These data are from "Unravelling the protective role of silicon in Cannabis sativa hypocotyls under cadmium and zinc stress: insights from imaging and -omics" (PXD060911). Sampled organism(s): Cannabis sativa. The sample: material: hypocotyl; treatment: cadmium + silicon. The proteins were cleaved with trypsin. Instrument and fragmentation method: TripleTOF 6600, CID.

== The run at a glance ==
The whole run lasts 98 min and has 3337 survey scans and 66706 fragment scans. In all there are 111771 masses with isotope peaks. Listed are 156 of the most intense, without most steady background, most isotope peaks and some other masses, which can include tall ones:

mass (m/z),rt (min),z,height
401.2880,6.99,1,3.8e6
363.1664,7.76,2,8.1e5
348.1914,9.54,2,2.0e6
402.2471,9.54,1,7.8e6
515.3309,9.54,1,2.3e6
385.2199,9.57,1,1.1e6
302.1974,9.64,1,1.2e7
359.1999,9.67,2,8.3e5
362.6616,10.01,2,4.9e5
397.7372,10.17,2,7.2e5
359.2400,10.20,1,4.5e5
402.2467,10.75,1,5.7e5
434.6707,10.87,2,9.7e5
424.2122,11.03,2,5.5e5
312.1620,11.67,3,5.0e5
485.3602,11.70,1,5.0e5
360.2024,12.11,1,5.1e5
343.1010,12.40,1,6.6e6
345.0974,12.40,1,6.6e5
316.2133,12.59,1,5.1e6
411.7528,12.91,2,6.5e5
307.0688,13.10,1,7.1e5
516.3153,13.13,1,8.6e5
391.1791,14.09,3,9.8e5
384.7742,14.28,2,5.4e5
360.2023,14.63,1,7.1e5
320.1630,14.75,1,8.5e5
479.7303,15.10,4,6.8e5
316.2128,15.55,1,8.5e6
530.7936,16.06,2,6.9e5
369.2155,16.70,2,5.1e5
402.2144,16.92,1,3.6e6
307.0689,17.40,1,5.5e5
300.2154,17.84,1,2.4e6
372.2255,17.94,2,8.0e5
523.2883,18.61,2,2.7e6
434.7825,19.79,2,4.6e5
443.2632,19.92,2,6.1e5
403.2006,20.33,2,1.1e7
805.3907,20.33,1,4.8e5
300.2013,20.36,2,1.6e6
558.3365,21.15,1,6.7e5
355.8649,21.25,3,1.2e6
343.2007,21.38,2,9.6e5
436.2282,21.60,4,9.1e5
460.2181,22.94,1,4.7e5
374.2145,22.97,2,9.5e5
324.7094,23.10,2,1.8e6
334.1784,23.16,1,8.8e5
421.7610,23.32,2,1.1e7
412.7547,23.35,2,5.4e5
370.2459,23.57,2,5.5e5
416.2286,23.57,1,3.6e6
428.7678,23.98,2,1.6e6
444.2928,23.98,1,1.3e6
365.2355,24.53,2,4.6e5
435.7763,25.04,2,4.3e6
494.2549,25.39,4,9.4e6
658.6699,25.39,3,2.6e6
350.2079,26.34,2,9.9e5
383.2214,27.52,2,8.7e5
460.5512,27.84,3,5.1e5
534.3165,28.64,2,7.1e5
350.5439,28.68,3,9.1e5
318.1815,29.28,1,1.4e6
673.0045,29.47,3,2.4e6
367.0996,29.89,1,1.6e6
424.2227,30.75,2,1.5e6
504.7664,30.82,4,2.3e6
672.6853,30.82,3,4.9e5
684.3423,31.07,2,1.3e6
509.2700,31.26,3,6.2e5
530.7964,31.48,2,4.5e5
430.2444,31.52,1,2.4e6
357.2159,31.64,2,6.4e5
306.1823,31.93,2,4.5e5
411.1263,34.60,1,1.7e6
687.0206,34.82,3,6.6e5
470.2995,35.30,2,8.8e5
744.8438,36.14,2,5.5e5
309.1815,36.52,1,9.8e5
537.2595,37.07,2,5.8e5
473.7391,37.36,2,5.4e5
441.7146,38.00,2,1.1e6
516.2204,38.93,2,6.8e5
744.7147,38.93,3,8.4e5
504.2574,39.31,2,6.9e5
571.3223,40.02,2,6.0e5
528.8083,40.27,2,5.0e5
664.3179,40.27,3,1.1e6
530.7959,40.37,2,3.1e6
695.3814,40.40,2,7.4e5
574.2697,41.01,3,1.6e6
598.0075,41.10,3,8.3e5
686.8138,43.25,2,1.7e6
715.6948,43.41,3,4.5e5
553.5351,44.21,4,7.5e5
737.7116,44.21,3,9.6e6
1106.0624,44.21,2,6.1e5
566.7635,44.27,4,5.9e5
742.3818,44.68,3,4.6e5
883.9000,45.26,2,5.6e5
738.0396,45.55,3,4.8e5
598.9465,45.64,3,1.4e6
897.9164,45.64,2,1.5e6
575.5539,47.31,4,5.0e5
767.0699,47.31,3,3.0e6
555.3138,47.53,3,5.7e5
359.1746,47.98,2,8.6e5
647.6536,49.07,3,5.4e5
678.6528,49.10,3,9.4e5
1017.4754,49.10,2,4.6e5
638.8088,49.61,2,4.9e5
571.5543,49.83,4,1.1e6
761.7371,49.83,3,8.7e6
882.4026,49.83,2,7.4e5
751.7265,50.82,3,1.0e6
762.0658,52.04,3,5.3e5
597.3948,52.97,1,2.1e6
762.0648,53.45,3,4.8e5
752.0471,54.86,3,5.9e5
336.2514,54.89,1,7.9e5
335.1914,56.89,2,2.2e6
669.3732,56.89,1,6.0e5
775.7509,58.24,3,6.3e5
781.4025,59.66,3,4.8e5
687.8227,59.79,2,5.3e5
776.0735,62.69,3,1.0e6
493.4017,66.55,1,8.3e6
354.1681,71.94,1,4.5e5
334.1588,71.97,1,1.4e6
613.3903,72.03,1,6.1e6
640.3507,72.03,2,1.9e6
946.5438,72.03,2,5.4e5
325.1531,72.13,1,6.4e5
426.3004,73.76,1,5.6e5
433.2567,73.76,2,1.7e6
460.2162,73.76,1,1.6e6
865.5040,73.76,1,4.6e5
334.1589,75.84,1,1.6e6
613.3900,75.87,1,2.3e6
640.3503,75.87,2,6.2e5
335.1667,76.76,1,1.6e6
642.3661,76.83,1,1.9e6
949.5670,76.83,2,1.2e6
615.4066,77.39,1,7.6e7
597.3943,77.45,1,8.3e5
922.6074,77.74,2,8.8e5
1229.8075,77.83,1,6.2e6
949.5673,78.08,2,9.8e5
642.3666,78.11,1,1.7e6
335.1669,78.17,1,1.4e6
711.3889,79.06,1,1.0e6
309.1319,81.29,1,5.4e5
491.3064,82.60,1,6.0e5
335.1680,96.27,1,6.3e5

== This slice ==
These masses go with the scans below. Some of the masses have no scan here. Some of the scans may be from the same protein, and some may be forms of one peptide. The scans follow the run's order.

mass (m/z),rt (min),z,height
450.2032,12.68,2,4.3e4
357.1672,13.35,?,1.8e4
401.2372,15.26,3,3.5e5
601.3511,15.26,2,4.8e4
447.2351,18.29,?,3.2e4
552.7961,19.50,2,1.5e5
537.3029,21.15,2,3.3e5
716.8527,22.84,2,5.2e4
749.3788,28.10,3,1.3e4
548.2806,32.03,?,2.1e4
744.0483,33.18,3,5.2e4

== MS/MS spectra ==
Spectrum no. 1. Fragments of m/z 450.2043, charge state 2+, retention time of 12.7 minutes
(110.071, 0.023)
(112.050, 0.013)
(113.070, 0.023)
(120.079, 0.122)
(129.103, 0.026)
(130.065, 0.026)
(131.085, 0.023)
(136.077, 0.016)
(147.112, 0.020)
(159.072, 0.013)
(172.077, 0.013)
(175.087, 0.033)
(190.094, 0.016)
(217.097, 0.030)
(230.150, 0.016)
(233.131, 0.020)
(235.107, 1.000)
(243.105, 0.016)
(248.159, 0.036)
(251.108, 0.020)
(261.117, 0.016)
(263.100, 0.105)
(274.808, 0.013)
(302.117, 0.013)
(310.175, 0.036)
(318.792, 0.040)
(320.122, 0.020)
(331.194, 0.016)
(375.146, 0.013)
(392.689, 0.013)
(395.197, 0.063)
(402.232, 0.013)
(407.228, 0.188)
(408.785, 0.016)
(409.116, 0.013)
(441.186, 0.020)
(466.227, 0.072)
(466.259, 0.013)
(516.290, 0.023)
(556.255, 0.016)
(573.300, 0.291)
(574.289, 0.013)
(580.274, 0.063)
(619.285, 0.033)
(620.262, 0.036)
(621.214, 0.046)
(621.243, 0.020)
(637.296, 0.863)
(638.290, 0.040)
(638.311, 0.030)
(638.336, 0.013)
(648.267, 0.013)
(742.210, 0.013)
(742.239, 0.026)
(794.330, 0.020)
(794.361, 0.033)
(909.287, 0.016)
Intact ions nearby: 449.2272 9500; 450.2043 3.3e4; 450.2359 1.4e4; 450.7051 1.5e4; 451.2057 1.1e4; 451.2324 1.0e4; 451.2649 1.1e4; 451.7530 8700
Peaks accounted for:
* 147.112 = y1 +K
* 248.159 = y2 +T
* 395.197 = y3 +M[Oxidation]
* 466.227 = y4 +A
* 580.274 = y5 +N
* 637.296 = y6 +G
* 392.689 = y7^2+ +F
* 263.100 = b2 +DF
* 320.122 = b3 +G
* 230.150 = y2-H2O
* 331.194 = y3-CH4SO
* 402.232 = y4-CH4SO
* 573.300 = y6-CH4SO
* 619.285 = y6-H2O
* 620.262 = y6-NH3
* 302.117 = b3-H2O
* 235.107 = a2
* 441.186 = parent-H2O^2+
* 243.105 = GNA internal
* 120.079 = F immonium
Peptide matches:
1. DFGNAM[Oxidation]TK | 99%
Protein: peroxidase (F8388_025831, A0A7J6F9L1)

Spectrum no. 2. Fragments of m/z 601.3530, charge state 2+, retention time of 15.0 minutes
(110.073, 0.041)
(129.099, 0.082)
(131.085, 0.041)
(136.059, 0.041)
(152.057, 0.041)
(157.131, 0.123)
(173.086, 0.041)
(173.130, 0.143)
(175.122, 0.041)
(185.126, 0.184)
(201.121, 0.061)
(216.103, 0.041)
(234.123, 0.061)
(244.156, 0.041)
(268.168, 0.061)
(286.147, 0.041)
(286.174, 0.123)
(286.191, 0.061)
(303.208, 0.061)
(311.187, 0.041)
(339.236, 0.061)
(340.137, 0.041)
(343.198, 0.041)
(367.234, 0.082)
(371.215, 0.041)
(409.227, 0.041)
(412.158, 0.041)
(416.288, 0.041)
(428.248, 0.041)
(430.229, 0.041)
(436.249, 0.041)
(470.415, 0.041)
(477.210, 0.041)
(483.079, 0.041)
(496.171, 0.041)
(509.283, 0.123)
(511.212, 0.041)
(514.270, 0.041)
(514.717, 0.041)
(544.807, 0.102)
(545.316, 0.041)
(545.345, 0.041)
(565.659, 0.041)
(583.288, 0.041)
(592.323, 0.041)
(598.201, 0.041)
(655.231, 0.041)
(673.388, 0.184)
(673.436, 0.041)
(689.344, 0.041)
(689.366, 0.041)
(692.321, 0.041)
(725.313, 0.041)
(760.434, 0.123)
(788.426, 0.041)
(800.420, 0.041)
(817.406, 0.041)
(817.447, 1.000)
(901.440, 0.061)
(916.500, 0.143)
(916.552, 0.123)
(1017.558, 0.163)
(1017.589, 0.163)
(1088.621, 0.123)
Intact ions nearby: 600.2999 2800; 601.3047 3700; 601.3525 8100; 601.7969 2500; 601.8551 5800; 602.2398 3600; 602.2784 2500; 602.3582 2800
Peaks accounted for:
* 303.208 = y2 +RK
* 416.288 = y3 +I
* 545.345 = y4 +E
* 673.388 = y6 +AG
* 760.434 = y7 +S
* 817.447 = y8 +G
* 409.227 = y8^2+
* 916.500 = y9 +V
* 1017.558 = y10 +T
* 509.283 = y10^2+
* 1088.621 = y11 +A
* 544.807 = y11^2+
* 185.126 = b2 +IA
* 286.174 = b3 +T
* 286.191 = y2-NH3
* 800.420 = y8-NH3
* 268.168 = b3-H2O
* 367.234 = b4-H2O
* 157.131 = a2
* 201.121 = TV internal
Peptide matches:
1. IATVGSAGEIRK | 99%
Protein: peroxidase (F8388_025831, A0A7J6F9L1)

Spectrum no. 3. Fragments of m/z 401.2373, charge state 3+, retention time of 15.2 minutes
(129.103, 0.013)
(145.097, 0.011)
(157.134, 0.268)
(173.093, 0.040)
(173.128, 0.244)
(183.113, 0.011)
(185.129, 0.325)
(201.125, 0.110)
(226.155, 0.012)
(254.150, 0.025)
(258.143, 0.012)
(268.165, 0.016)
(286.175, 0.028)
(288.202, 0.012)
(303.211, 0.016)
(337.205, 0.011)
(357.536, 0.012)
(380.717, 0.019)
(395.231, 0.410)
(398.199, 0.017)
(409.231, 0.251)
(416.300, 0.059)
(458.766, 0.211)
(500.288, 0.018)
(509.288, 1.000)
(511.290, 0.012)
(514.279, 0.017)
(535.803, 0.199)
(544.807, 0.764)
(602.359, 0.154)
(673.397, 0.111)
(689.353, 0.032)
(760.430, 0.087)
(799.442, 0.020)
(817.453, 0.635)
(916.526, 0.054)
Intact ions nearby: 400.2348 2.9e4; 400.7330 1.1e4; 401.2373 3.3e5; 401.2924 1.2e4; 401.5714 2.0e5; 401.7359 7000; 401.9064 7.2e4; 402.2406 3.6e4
The same neutral mass as scan 2, in a different charge state and at about the same time. The peaks in common include scan 2's b3, y2, y6, y7, y8, y8^2+, y10^2+ and y11^2+.
Peaks accounted for:
* 303.211 = y2 +RK
* 416.300 = y3 +I
* 602.359 = y5 +GE
* 673.397 = y6 +A
* 337.205 = y6^2+
* 760.430 = y7 +S
* 380.717 = y7^2+
* 817.453 = y8 +G
* 409.231 = y8^2+
* 916.526 = y9 +V
* 458.766 = y9^2+
* 509.288 = y10^2+ +T
* 544.807 = y11^2+ +A
* 185.129 = b2 +IA
* 286.175 = b3 +T
* 129.103 = y1-H2O
* 799.442 = y8-H2O
* 500.288 = y10-H2O^2+
* 535.803 = y11-H2O^2+
* 268.165 = b3-H2O
* 511.290 = b6-H2O
* 157.134 = a2
* 395.231 = parent-H2O^3+
* 145.097 = AT-CO internal
* 173.093 = AT internal
* 173.128 = TV-CO internal
* 183.113 = TV-H2O internal
* 201.125 = TV internal
* 258.143 = TVG internal
Peptide matches:
1. IATVGSAGEIRK | 99%
Protein: peroxidase (F8388_025831, A0A7J6F9L1)

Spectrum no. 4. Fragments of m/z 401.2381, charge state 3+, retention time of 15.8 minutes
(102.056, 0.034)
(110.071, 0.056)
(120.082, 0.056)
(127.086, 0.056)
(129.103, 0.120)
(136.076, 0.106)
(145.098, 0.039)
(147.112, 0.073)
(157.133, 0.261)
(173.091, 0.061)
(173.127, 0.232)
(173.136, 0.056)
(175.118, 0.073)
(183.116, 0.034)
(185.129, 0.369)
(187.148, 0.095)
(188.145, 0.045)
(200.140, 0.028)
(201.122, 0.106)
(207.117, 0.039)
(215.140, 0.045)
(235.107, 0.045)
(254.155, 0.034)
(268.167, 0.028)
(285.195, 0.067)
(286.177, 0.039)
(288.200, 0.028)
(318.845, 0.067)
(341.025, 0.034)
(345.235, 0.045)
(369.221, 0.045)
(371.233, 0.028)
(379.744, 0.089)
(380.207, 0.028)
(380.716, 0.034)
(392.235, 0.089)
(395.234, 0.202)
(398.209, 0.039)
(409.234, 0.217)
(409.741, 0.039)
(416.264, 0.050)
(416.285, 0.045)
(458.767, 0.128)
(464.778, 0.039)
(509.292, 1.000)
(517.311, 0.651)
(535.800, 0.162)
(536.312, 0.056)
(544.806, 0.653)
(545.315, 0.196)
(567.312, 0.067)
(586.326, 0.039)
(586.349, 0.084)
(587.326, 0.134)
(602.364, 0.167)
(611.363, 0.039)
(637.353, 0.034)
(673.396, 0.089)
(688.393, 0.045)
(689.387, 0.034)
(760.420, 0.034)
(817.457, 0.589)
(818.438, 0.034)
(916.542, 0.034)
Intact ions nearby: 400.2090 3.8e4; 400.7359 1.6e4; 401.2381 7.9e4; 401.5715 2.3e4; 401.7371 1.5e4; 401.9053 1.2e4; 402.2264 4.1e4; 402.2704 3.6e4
The same neutral mass as scan 2, at another charge. Recurring here: scan 2's b2, b3, y6, y7, y8, y8^2+, y10^2+ and y11^2+.
Peaks accounted for:
* 147.112 = y1 +K
* 602.364 = y5
* 673.396 = y6 +A
* 760.420 = y7 +S
* 380.716 = y7^2+
* 817.457 = y8 +G
* 409.234 = y8^2+
* 458.767 = y9^2+ +V
* 509.292 = y10^2+ +T
* 544.806 = y11^2+ +A
* 185.129 = b2 +IA
* 286.177 = b3 +T
* 129.103 = y1-H2O
* 200.140 = y3-NH3^2+
* 535.800 = y11-H2O^2+
* 268.167 = b3-H2O
* 157.133 = a2
* 395.234 = parent-H2O^3+
* 145.098 = AT-CO internal
* 173.091 = AT internal
* 173.127 = TV-CO internal
* 201.122 = TV internal
* 102.056 = E immonium
Peptide matches:
1. IATVGSAGEIRK | 99%
Protein: peroxidase (F8388_025831, A0A7J6F9L1)

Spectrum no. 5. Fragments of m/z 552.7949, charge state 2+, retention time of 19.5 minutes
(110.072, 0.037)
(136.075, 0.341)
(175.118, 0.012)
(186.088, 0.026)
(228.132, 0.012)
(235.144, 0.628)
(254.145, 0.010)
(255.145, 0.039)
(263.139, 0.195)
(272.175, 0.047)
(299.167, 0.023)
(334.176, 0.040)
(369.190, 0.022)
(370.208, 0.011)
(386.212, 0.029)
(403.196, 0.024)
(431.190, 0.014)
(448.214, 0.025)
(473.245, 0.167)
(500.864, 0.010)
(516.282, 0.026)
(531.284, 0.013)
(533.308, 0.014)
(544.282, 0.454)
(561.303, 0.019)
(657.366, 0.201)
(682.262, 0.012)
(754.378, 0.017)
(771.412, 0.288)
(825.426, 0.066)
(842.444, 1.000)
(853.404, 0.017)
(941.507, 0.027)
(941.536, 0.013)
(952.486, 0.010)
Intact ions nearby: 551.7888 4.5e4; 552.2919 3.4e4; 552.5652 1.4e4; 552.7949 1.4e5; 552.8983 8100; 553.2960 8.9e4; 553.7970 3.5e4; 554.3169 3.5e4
Peaks accounted for:
* 175.118 = y1 +R
* 272.175 = y2 +P
* 386.212 = y3 +N
* 473.245 = y4 +S
* 544.282 = y5 +A
* 657.366 = y6 +L
* 771.412 = y7 +N
* 842.444 = y8 +A
* 941.507 = y9 +V
* 263.139 = b2 +YV
* 334.176 = b3 +A
* 448.214 = b4 +N
* 561.303 = b5 +L
* 255.145 = y2-NH3
* 369.190 = y3-NH3
* 754.378 = y7-NH3
* 825.426 = y8-NH3
* 431.190 = b4-NH3
* 235.144 = a2
* 533.308 = a5
* 186.088 = AN internal
* 228.132 = NL internal
* 299.167 = ANL internal
* 370.208 = ANLA internal
* 136.075 = Y immonium
Peptide matches:
1. YVANLASNPR | 99%
Protein: peroxidase (F8388_025831, A0A7J6F9L1)

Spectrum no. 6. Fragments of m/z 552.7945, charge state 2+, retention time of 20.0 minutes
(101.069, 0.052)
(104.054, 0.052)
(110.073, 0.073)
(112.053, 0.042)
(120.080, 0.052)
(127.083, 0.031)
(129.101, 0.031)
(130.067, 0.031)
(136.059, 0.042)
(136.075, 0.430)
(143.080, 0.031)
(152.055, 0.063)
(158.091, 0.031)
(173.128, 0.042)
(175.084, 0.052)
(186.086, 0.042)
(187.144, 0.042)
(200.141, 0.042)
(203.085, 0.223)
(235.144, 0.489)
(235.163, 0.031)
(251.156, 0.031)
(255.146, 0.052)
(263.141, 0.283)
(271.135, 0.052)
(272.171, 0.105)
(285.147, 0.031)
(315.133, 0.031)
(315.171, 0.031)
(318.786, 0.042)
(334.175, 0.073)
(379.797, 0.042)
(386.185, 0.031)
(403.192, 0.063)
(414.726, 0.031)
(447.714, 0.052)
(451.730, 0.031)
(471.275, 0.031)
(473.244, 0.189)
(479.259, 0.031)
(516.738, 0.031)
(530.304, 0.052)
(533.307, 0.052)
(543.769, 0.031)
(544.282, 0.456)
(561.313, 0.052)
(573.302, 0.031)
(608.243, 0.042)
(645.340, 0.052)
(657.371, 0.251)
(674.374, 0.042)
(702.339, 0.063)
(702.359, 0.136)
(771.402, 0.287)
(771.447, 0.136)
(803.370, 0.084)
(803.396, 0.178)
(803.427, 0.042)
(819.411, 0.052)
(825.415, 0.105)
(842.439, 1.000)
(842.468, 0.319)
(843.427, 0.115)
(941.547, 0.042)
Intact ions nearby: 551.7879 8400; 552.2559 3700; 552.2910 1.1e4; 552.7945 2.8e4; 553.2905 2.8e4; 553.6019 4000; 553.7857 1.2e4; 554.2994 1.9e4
The same precursor as scan 5. Shared peaks include that scan's b3, b5, y2, y4, y5, y6, y7 and y8.
Peaks accounted for:
* 272.171 = y2 +PR
* 473.244 = y4 +SN
* 544.282 = y5 +A
* 657.371 = y6 +L
* 771.402 = y7 +N
* 842.439 = y8 +A
* 263.141 = b2 +YV
* 334.175 = b3 +A
* 561.313 = b5 +NL
* 158.091 = y1-NH3
* 255.146 = y2-NH3
* 825.415 = y8-NH3
* 702.339 = b7-NH3
* 235.144 = a2
* 533.307 = a5
* 186.086 = AN internal
* 136.075 = Y immonium
Peptide matches:
1. YVANLASNPR | 99%
Protein: peroxidase (F8388_025831, A0A7J6F9L1)

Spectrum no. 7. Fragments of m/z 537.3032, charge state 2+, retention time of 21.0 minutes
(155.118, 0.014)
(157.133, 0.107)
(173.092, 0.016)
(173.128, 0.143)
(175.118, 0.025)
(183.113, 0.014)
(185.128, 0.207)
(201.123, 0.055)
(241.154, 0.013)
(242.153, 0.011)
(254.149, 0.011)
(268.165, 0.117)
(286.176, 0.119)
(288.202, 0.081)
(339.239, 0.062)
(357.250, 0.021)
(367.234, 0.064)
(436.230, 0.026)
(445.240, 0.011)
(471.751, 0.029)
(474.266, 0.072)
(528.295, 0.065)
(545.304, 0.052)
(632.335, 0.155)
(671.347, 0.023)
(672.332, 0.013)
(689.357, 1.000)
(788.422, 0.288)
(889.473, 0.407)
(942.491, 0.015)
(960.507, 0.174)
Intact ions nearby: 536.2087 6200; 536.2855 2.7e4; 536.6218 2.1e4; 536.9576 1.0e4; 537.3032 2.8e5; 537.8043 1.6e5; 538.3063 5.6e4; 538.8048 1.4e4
Compared with scan 3, this peptide measures about 128.10 Da lighter. The peaks in common include that scan's b2 and b3. Shifted by that mass: that scan's y2 to 175.118 (y1 here), y3 to 288.202 (y2 here), y5 to 474.266 (y4 here), y6 to 545.304 (y5 here), y7 to 632.335 (y6 here).
Peaks accounted for:
* 175.118 = y1 +R
* 288.202 = y2 +I
* 474.266 = y4 +GE
* 545.304 = y5 +A
* 632.335 = y6 +S
* 689.357 = y7 +G
* 788.422 = y8 +V
* 889.473 = y9 +T
* 445.240 = y9^2+
* 960.507 = y10 +A
* 185.128 = b2 +IA
* 286.176 = b3 +T
* 671.347 = y7-H2O
* 672.332 = y7-NH3
* 436.230 = y9-H2O^2+
* 942.491 = y10-H2O
* 471.751 = y10-H2O^2+
* 268.165 = b3-H2O
* 367.234 = b4-H2O
* 157.133 = a2
* 528.295 = parent-H2O^2+
* 173.092 = AT internal
* 173.128 = TV-CO internal
* 183.113 = TV-H2O internal
* 201.123 = TV internal
Peptide matches:
1. IATVGSAGEIR | 99%
Protein: peroxidase (F8388_025831, A0A7J6F9L1)

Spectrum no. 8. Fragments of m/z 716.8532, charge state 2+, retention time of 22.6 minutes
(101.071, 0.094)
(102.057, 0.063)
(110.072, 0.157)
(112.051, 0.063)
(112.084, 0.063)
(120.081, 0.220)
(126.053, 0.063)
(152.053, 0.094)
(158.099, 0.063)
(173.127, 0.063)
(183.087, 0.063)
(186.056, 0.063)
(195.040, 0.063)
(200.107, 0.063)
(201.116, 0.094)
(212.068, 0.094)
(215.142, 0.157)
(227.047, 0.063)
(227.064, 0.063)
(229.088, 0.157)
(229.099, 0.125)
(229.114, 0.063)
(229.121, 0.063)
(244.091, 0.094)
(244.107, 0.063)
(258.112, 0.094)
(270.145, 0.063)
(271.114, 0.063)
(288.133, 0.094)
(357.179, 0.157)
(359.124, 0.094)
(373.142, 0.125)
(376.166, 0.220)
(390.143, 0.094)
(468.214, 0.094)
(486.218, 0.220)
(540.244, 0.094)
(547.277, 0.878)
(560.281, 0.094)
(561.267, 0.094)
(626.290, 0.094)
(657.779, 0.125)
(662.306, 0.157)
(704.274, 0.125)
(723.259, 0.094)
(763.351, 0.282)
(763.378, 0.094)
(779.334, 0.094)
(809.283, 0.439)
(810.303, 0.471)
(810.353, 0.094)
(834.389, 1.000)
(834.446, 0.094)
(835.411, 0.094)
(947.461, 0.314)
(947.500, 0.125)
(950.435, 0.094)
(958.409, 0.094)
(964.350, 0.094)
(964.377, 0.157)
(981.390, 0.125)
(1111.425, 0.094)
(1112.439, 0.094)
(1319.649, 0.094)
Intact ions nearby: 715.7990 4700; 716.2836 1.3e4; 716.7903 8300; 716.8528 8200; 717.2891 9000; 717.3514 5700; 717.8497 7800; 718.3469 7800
Peaks accounted for:
* 547.277 = y5
* 662.306 = y6 +D
* 763.351 = y7 +T
* 834.389 = y8 +A
* 947.461 = y9 +L
* 229.121 = b2 +ID
* 357.179 = b3 +Q
* 486.218 = b4 +E
* 468.214 = b4-H2O
* 101.071 = Q immonium
Peptide matches:
1. IDQELATDPTSSR | 99%
Protein: peroxidase (F8388_025831, A0A7J6F9L1)

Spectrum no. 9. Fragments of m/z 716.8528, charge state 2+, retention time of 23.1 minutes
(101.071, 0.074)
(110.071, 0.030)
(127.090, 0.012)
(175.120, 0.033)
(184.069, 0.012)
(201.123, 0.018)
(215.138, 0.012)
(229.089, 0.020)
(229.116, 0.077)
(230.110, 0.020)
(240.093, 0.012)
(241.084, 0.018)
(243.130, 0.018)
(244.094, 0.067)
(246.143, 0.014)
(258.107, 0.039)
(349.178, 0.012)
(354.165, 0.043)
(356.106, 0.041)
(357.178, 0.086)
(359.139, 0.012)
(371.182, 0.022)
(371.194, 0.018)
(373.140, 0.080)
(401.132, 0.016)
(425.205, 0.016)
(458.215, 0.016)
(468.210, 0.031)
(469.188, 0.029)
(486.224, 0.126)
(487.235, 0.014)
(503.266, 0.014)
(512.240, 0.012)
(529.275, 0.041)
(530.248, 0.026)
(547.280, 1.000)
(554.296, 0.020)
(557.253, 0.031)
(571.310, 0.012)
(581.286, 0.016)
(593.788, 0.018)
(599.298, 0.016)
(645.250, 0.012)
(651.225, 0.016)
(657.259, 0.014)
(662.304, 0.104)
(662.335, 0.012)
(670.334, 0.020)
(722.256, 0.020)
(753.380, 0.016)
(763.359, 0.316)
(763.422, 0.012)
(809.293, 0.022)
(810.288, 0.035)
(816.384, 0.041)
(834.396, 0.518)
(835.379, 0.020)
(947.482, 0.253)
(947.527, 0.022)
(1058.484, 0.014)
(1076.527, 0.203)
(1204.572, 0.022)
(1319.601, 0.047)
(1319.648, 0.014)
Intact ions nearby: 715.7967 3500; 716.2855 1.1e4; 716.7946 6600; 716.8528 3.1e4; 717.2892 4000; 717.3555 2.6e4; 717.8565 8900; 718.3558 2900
The same precursor as scan 8. Shared peaks include scan 8's b2, b3, b4, y5, y6, y7, y8 and y9.
Peaks accounted for:
* 175.120 = y1 +R
* 349.178 = y3 +SS
* 547.280 = y5 +PT
* 662.304 = y6 +D
* 763.359 = y7 +T
* 834.396 = y8 +A
* 947.482 = y9 +L
* 1076.527 = y10 +E
* 1204.572 = y11 +Q
* 1319.601 = y12 +D
* 229.116 = b2 +ID
* 357.178 = b3 +Q
* 486.224 = b4 +E
* 599.298 = b5 +L
* 670.334 = b6 +A
* 529.275 = y5-H2O
* 530.248 = y5-NH3
* 816.384 = y8-H2O
* 593.788 = y11-H2O^2+
* 468.210 = b4-H2O
* 469.188 = b4-NH3
* 581.286 = b5-H2O
* 753.380 = b7-H2O
* 201.123 = a2
* 571.310 = a5
* 230.110 = QE-CO internal
* 244.094 = DQ internal
* 258.107 = QE internal
* 101.071 = Q immonium
Peptide matches:
1. IDQELATDPTSSR | 99%
Protein: peroxidase (F8388_025831, A0A7J6F9L1)

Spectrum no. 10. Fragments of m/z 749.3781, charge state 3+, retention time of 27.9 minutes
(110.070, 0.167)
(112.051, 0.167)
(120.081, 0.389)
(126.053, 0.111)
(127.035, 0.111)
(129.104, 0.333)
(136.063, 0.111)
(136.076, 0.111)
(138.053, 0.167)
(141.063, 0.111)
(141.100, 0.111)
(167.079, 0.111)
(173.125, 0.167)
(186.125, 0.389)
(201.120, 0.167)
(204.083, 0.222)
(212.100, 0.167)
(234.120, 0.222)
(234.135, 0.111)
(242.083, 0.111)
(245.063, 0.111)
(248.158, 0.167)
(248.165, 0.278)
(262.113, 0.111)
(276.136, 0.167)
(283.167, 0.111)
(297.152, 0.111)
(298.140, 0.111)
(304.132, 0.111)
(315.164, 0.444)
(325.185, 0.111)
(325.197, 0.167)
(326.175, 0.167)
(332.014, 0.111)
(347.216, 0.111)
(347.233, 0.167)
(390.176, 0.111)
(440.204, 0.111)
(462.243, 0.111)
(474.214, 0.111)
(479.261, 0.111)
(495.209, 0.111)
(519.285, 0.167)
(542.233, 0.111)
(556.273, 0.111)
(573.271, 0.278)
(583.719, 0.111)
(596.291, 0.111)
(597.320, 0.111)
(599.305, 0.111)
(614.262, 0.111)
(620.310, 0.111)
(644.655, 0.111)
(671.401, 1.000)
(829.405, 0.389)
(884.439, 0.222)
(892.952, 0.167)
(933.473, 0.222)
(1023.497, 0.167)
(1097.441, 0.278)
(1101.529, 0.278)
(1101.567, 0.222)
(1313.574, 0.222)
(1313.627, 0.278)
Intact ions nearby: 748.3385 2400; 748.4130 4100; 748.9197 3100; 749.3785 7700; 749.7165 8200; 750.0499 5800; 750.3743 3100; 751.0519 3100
Peaks accounted for:
* 248.158 = y2 +TK
* 347.233 = y3 +V
* 671.401 = y6 +PNL
* 1101.567 = y10
* 892.952 = y17^2+
* 644.655 = y18^3+ +F
* 1023.497 = y19^2+ +N
* 201.120 = b2 +LS
* 315.164 = b3 +N
* 462.243 = b4 +F
* 933.473 = b9
* 1313.627 = b13
* 884.439 = y17-NH3^2+
* 297.152 = b3-H2O
* 298.140 = b3-NH3
* 573.271 = b5-NH3
* 173.125 = a2
* 325.185 = PNL internal
* 390.176 = NFQ internal
* 120.081 = F immonium
Peptide matches:
1. LSNFQGTGKPDPAM[Oxidation]DPNLVTK | 90%
Protein: peroxidase (F8388_025831, A0A7J6F9L1)

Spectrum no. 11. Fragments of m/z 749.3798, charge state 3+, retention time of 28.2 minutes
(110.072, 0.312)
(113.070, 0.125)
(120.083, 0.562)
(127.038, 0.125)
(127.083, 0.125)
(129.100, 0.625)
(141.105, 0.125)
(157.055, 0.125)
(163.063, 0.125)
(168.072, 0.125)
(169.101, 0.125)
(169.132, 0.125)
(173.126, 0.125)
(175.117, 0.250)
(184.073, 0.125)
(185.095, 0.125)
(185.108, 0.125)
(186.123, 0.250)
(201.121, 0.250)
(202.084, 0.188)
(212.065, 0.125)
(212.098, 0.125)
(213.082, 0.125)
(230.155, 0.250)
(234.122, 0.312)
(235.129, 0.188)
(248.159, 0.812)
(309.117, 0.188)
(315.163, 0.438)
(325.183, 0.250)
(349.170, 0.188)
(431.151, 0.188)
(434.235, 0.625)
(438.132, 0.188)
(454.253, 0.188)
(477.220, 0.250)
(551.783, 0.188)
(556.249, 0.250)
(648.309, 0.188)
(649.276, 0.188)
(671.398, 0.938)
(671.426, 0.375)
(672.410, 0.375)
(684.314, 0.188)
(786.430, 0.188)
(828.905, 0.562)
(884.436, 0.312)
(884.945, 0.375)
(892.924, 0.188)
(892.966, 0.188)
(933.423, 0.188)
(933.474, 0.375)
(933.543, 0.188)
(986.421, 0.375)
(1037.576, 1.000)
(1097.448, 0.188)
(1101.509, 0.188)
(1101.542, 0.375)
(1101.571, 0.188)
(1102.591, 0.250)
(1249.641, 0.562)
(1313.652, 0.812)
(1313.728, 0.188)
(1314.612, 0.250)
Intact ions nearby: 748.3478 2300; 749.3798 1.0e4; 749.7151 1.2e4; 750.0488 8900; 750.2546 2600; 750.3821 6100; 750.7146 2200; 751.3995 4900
Same precursor as scan 10 and at about the same time. Recurring here: that scan's b2, b3, b9, b13, y2, y6 and y10.
Peaks accounted for:
* 248.159 = y2 +TK
* 671.398 = y6
* 786.430 = y7 +D
* 1101.571 = y10 +PAM[Oxidation]
* 828.905 = y16^2+
* 892.924 = y17^2+ +Q
* 201.121 = b2 +LS
* 315.163 = b3 +N
* 933.474 = b9
* 1313.652 = b13
* 129.100 = y1-H2O
* 1249.641 = y12-CH4SO
* 648.309 = y12-H2O^2+
* 884.436 = y17-NH3^2+
* 173.126 = a2
* 325.183 = PNL internal
* 120.083 = F immonium
* 884.945 = y17-NH3^2+ M+1
Peptide matches:
1. LSNFQGTGKPDPAM[Oxidation]DPNLVTK | 90%
Protein: peroxidase (F8388_025831, A0A7J6F9L1)

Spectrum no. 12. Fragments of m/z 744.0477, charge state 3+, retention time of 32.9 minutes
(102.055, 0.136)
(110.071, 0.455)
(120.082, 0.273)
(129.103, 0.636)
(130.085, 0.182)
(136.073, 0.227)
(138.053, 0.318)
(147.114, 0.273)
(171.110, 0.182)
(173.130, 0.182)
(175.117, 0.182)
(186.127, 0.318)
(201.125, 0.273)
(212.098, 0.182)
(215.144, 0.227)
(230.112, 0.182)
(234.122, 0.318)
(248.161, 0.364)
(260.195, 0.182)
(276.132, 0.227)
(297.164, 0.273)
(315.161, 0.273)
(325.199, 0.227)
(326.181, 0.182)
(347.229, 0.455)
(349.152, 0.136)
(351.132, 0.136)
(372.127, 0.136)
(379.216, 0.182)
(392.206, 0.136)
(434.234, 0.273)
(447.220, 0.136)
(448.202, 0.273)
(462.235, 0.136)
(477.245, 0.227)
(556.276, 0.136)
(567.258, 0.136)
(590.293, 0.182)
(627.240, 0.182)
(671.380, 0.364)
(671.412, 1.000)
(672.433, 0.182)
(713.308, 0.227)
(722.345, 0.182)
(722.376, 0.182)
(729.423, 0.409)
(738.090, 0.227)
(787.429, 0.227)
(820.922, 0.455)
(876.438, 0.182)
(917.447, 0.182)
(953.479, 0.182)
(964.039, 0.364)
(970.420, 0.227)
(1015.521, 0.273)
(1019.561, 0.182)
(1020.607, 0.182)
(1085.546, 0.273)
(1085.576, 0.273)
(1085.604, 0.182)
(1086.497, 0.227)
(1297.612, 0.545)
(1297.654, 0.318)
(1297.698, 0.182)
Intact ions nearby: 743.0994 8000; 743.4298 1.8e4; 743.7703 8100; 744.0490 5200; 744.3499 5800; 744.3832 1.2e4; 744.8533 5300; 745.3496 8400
Against scan 10, the neutral mass is about 15.99 Da lighter. The peaks in common include scan 10's b2, b3, b4, y2, y3 and y6. Shifted by that mass, divided by the ion's charge: scan 10's y10 to 1085.576, y19^2+ to 1015.521.
Peaks accounted for:
* 147.114 = y1 +K
* 248.161 = y2 +T
* 347.229 = y3 +V
* 671.412 = y6 +PNL
* 1085.576 = y10
* 1297.654 = y12 +PD
* 820.922 = y16^2+
* 1015.521 = y19^2+ +NFQ
* 201.125 = b2 +LS
* 315.161 = b3 +N
* 462.235 = b4 +F
* 590.293 = b5 +Q
* 129.103 = y1-H2O
* 130.085 = y1-NH3
* 876.438 = y17-NH3^2+
* 173.130 = a2
* 349.152 = SNF internal
* 120.082 = F immonium
Peptide matches:
1. LSNFQGTGKPDPAMDPNLVTK | 99%
Protein: peroxidase (F8388_025831, A0A7J6F9L1)

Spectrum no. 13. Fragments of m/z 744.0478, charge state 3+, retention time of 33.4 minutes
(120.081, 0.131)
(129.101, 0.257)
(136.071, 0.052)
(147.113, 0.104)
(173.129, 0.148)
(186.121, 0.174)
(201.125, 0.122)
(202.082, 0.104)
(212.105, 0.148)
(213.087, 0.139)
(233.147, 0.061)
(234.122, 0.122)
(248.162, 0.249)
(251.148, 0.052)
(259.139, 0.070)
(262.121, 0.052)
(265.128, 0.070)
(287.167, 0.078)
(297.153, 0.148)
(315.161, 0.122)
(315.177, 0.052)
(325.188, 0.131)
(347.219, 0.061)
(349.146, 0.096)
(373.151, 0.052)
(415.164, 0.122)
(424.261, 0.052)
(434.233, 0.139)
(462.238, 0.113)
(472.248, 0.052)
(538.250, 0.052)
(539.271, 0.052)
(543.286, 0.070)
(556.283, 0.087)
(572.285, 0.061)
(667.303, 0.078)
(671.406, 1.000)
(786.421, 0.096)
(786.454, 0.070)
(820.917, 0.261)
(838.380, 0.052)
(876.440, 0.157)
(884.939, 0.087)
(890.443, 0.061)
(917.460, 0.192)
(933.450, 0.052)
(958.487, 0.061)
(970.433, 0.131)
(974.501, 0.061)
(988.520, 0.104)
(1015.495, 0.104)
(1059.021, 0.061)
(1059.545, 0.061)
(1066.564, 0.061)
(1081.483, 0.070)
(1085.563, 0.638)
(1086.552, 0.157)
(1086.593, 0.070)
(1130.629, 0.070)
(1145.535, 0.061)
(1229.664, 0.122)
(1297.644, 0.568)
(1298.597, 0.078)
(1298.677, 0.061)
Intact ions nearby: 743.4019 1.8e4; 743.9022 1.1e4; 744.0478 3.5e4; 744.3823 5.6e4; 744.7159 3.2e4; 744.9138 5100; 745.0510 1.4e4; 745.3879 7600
Same precursor as scan 12. Shared peaks include scan 12's b3, b4, y1, y2, y6, y10, y12 and y16^2+.
Peaks accounted for:
* 147.113 = y1 +K
* 248.162 = y2 +T
* 671.406 = y6
* 786.421 = y7 +D
* 917.460 = y8 +M
* 988.520 = y9 +A
* 1085.563 = y10 +P
* 543.286 = y10^2+
* 1297.644 = y12 +PD
* 820.917 = y16^2+
* 884.939 = y17^2+ +Q
* 958.487 = y18^2+ +F
* 1015.495 = y19^2+ +N
* 1059.021 = y20^2+ +S
* 201.125 = b2 +LS
* 315.161 = b3 +N
* 462.238 = b4 +F
* 129.101 = y1-H2O
* 876.440 = y17-NH3^2+
* 297.153 = b3-H2O
* 572.285 = b5-H2O
* 933.450 = b18-H2O^2+
* 173.129 = a2
* 287.167 = a3
* 202.082 = SN internal
* 213.087 = PD internal
* 325.188 = PNL internal
* 415.164 = DPAM internal
* 120.081 = F immonium
Peptide matches:
1. LSNFQGTGKPDPAMDPNLVTK | 99%
Protein: peroxidase (F8388_025831, A0A7J6F9L1)

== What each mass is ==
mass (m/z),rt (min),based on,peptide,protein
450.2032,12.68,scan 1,DFGNAM[Oxidation]TK,peroxidase (A0A7J6F9L1)
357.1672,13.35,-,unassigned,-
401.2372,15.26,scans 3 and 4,IATVGSAGEIRK,peroxidase (A0A7J6F9L1)
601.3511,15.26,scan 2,IATVGSAGEIRK,peroxidase (A0A7J6F9L1)
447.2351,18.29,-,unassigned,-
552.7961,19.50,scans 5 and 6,YVANLASNPR,peroxidase (A0A7J6F9L1)
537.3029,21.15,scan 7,IATVGSAGEIR,peroxidase (A0A7J6F9L1)
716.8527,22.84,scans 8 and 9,IDQELATDPTSSR,peroxidase (A0A7J6F9L1)
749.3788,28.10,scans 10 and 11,LSNFQGTGKPDPAM[Oxidation]DPNLVTK,peroxidase (A0A7J6F9L1)
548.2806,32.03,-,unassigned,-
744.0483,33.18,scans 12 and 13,LSNFQGTGKPDPAMDPNLVTK,peroxidase (A0A7J6F9L1)

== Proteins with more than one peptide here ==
- Scans 1, 2, 3, 4, 5, 6, 7, 8, 9, 10, 11, 12 and 13: 6 peptides of peroxidase (F8388_025831, A0A7J6F9L1). These scans cover residues 133-153, 193-215, 220-227 and 231-242 of its 665 residues.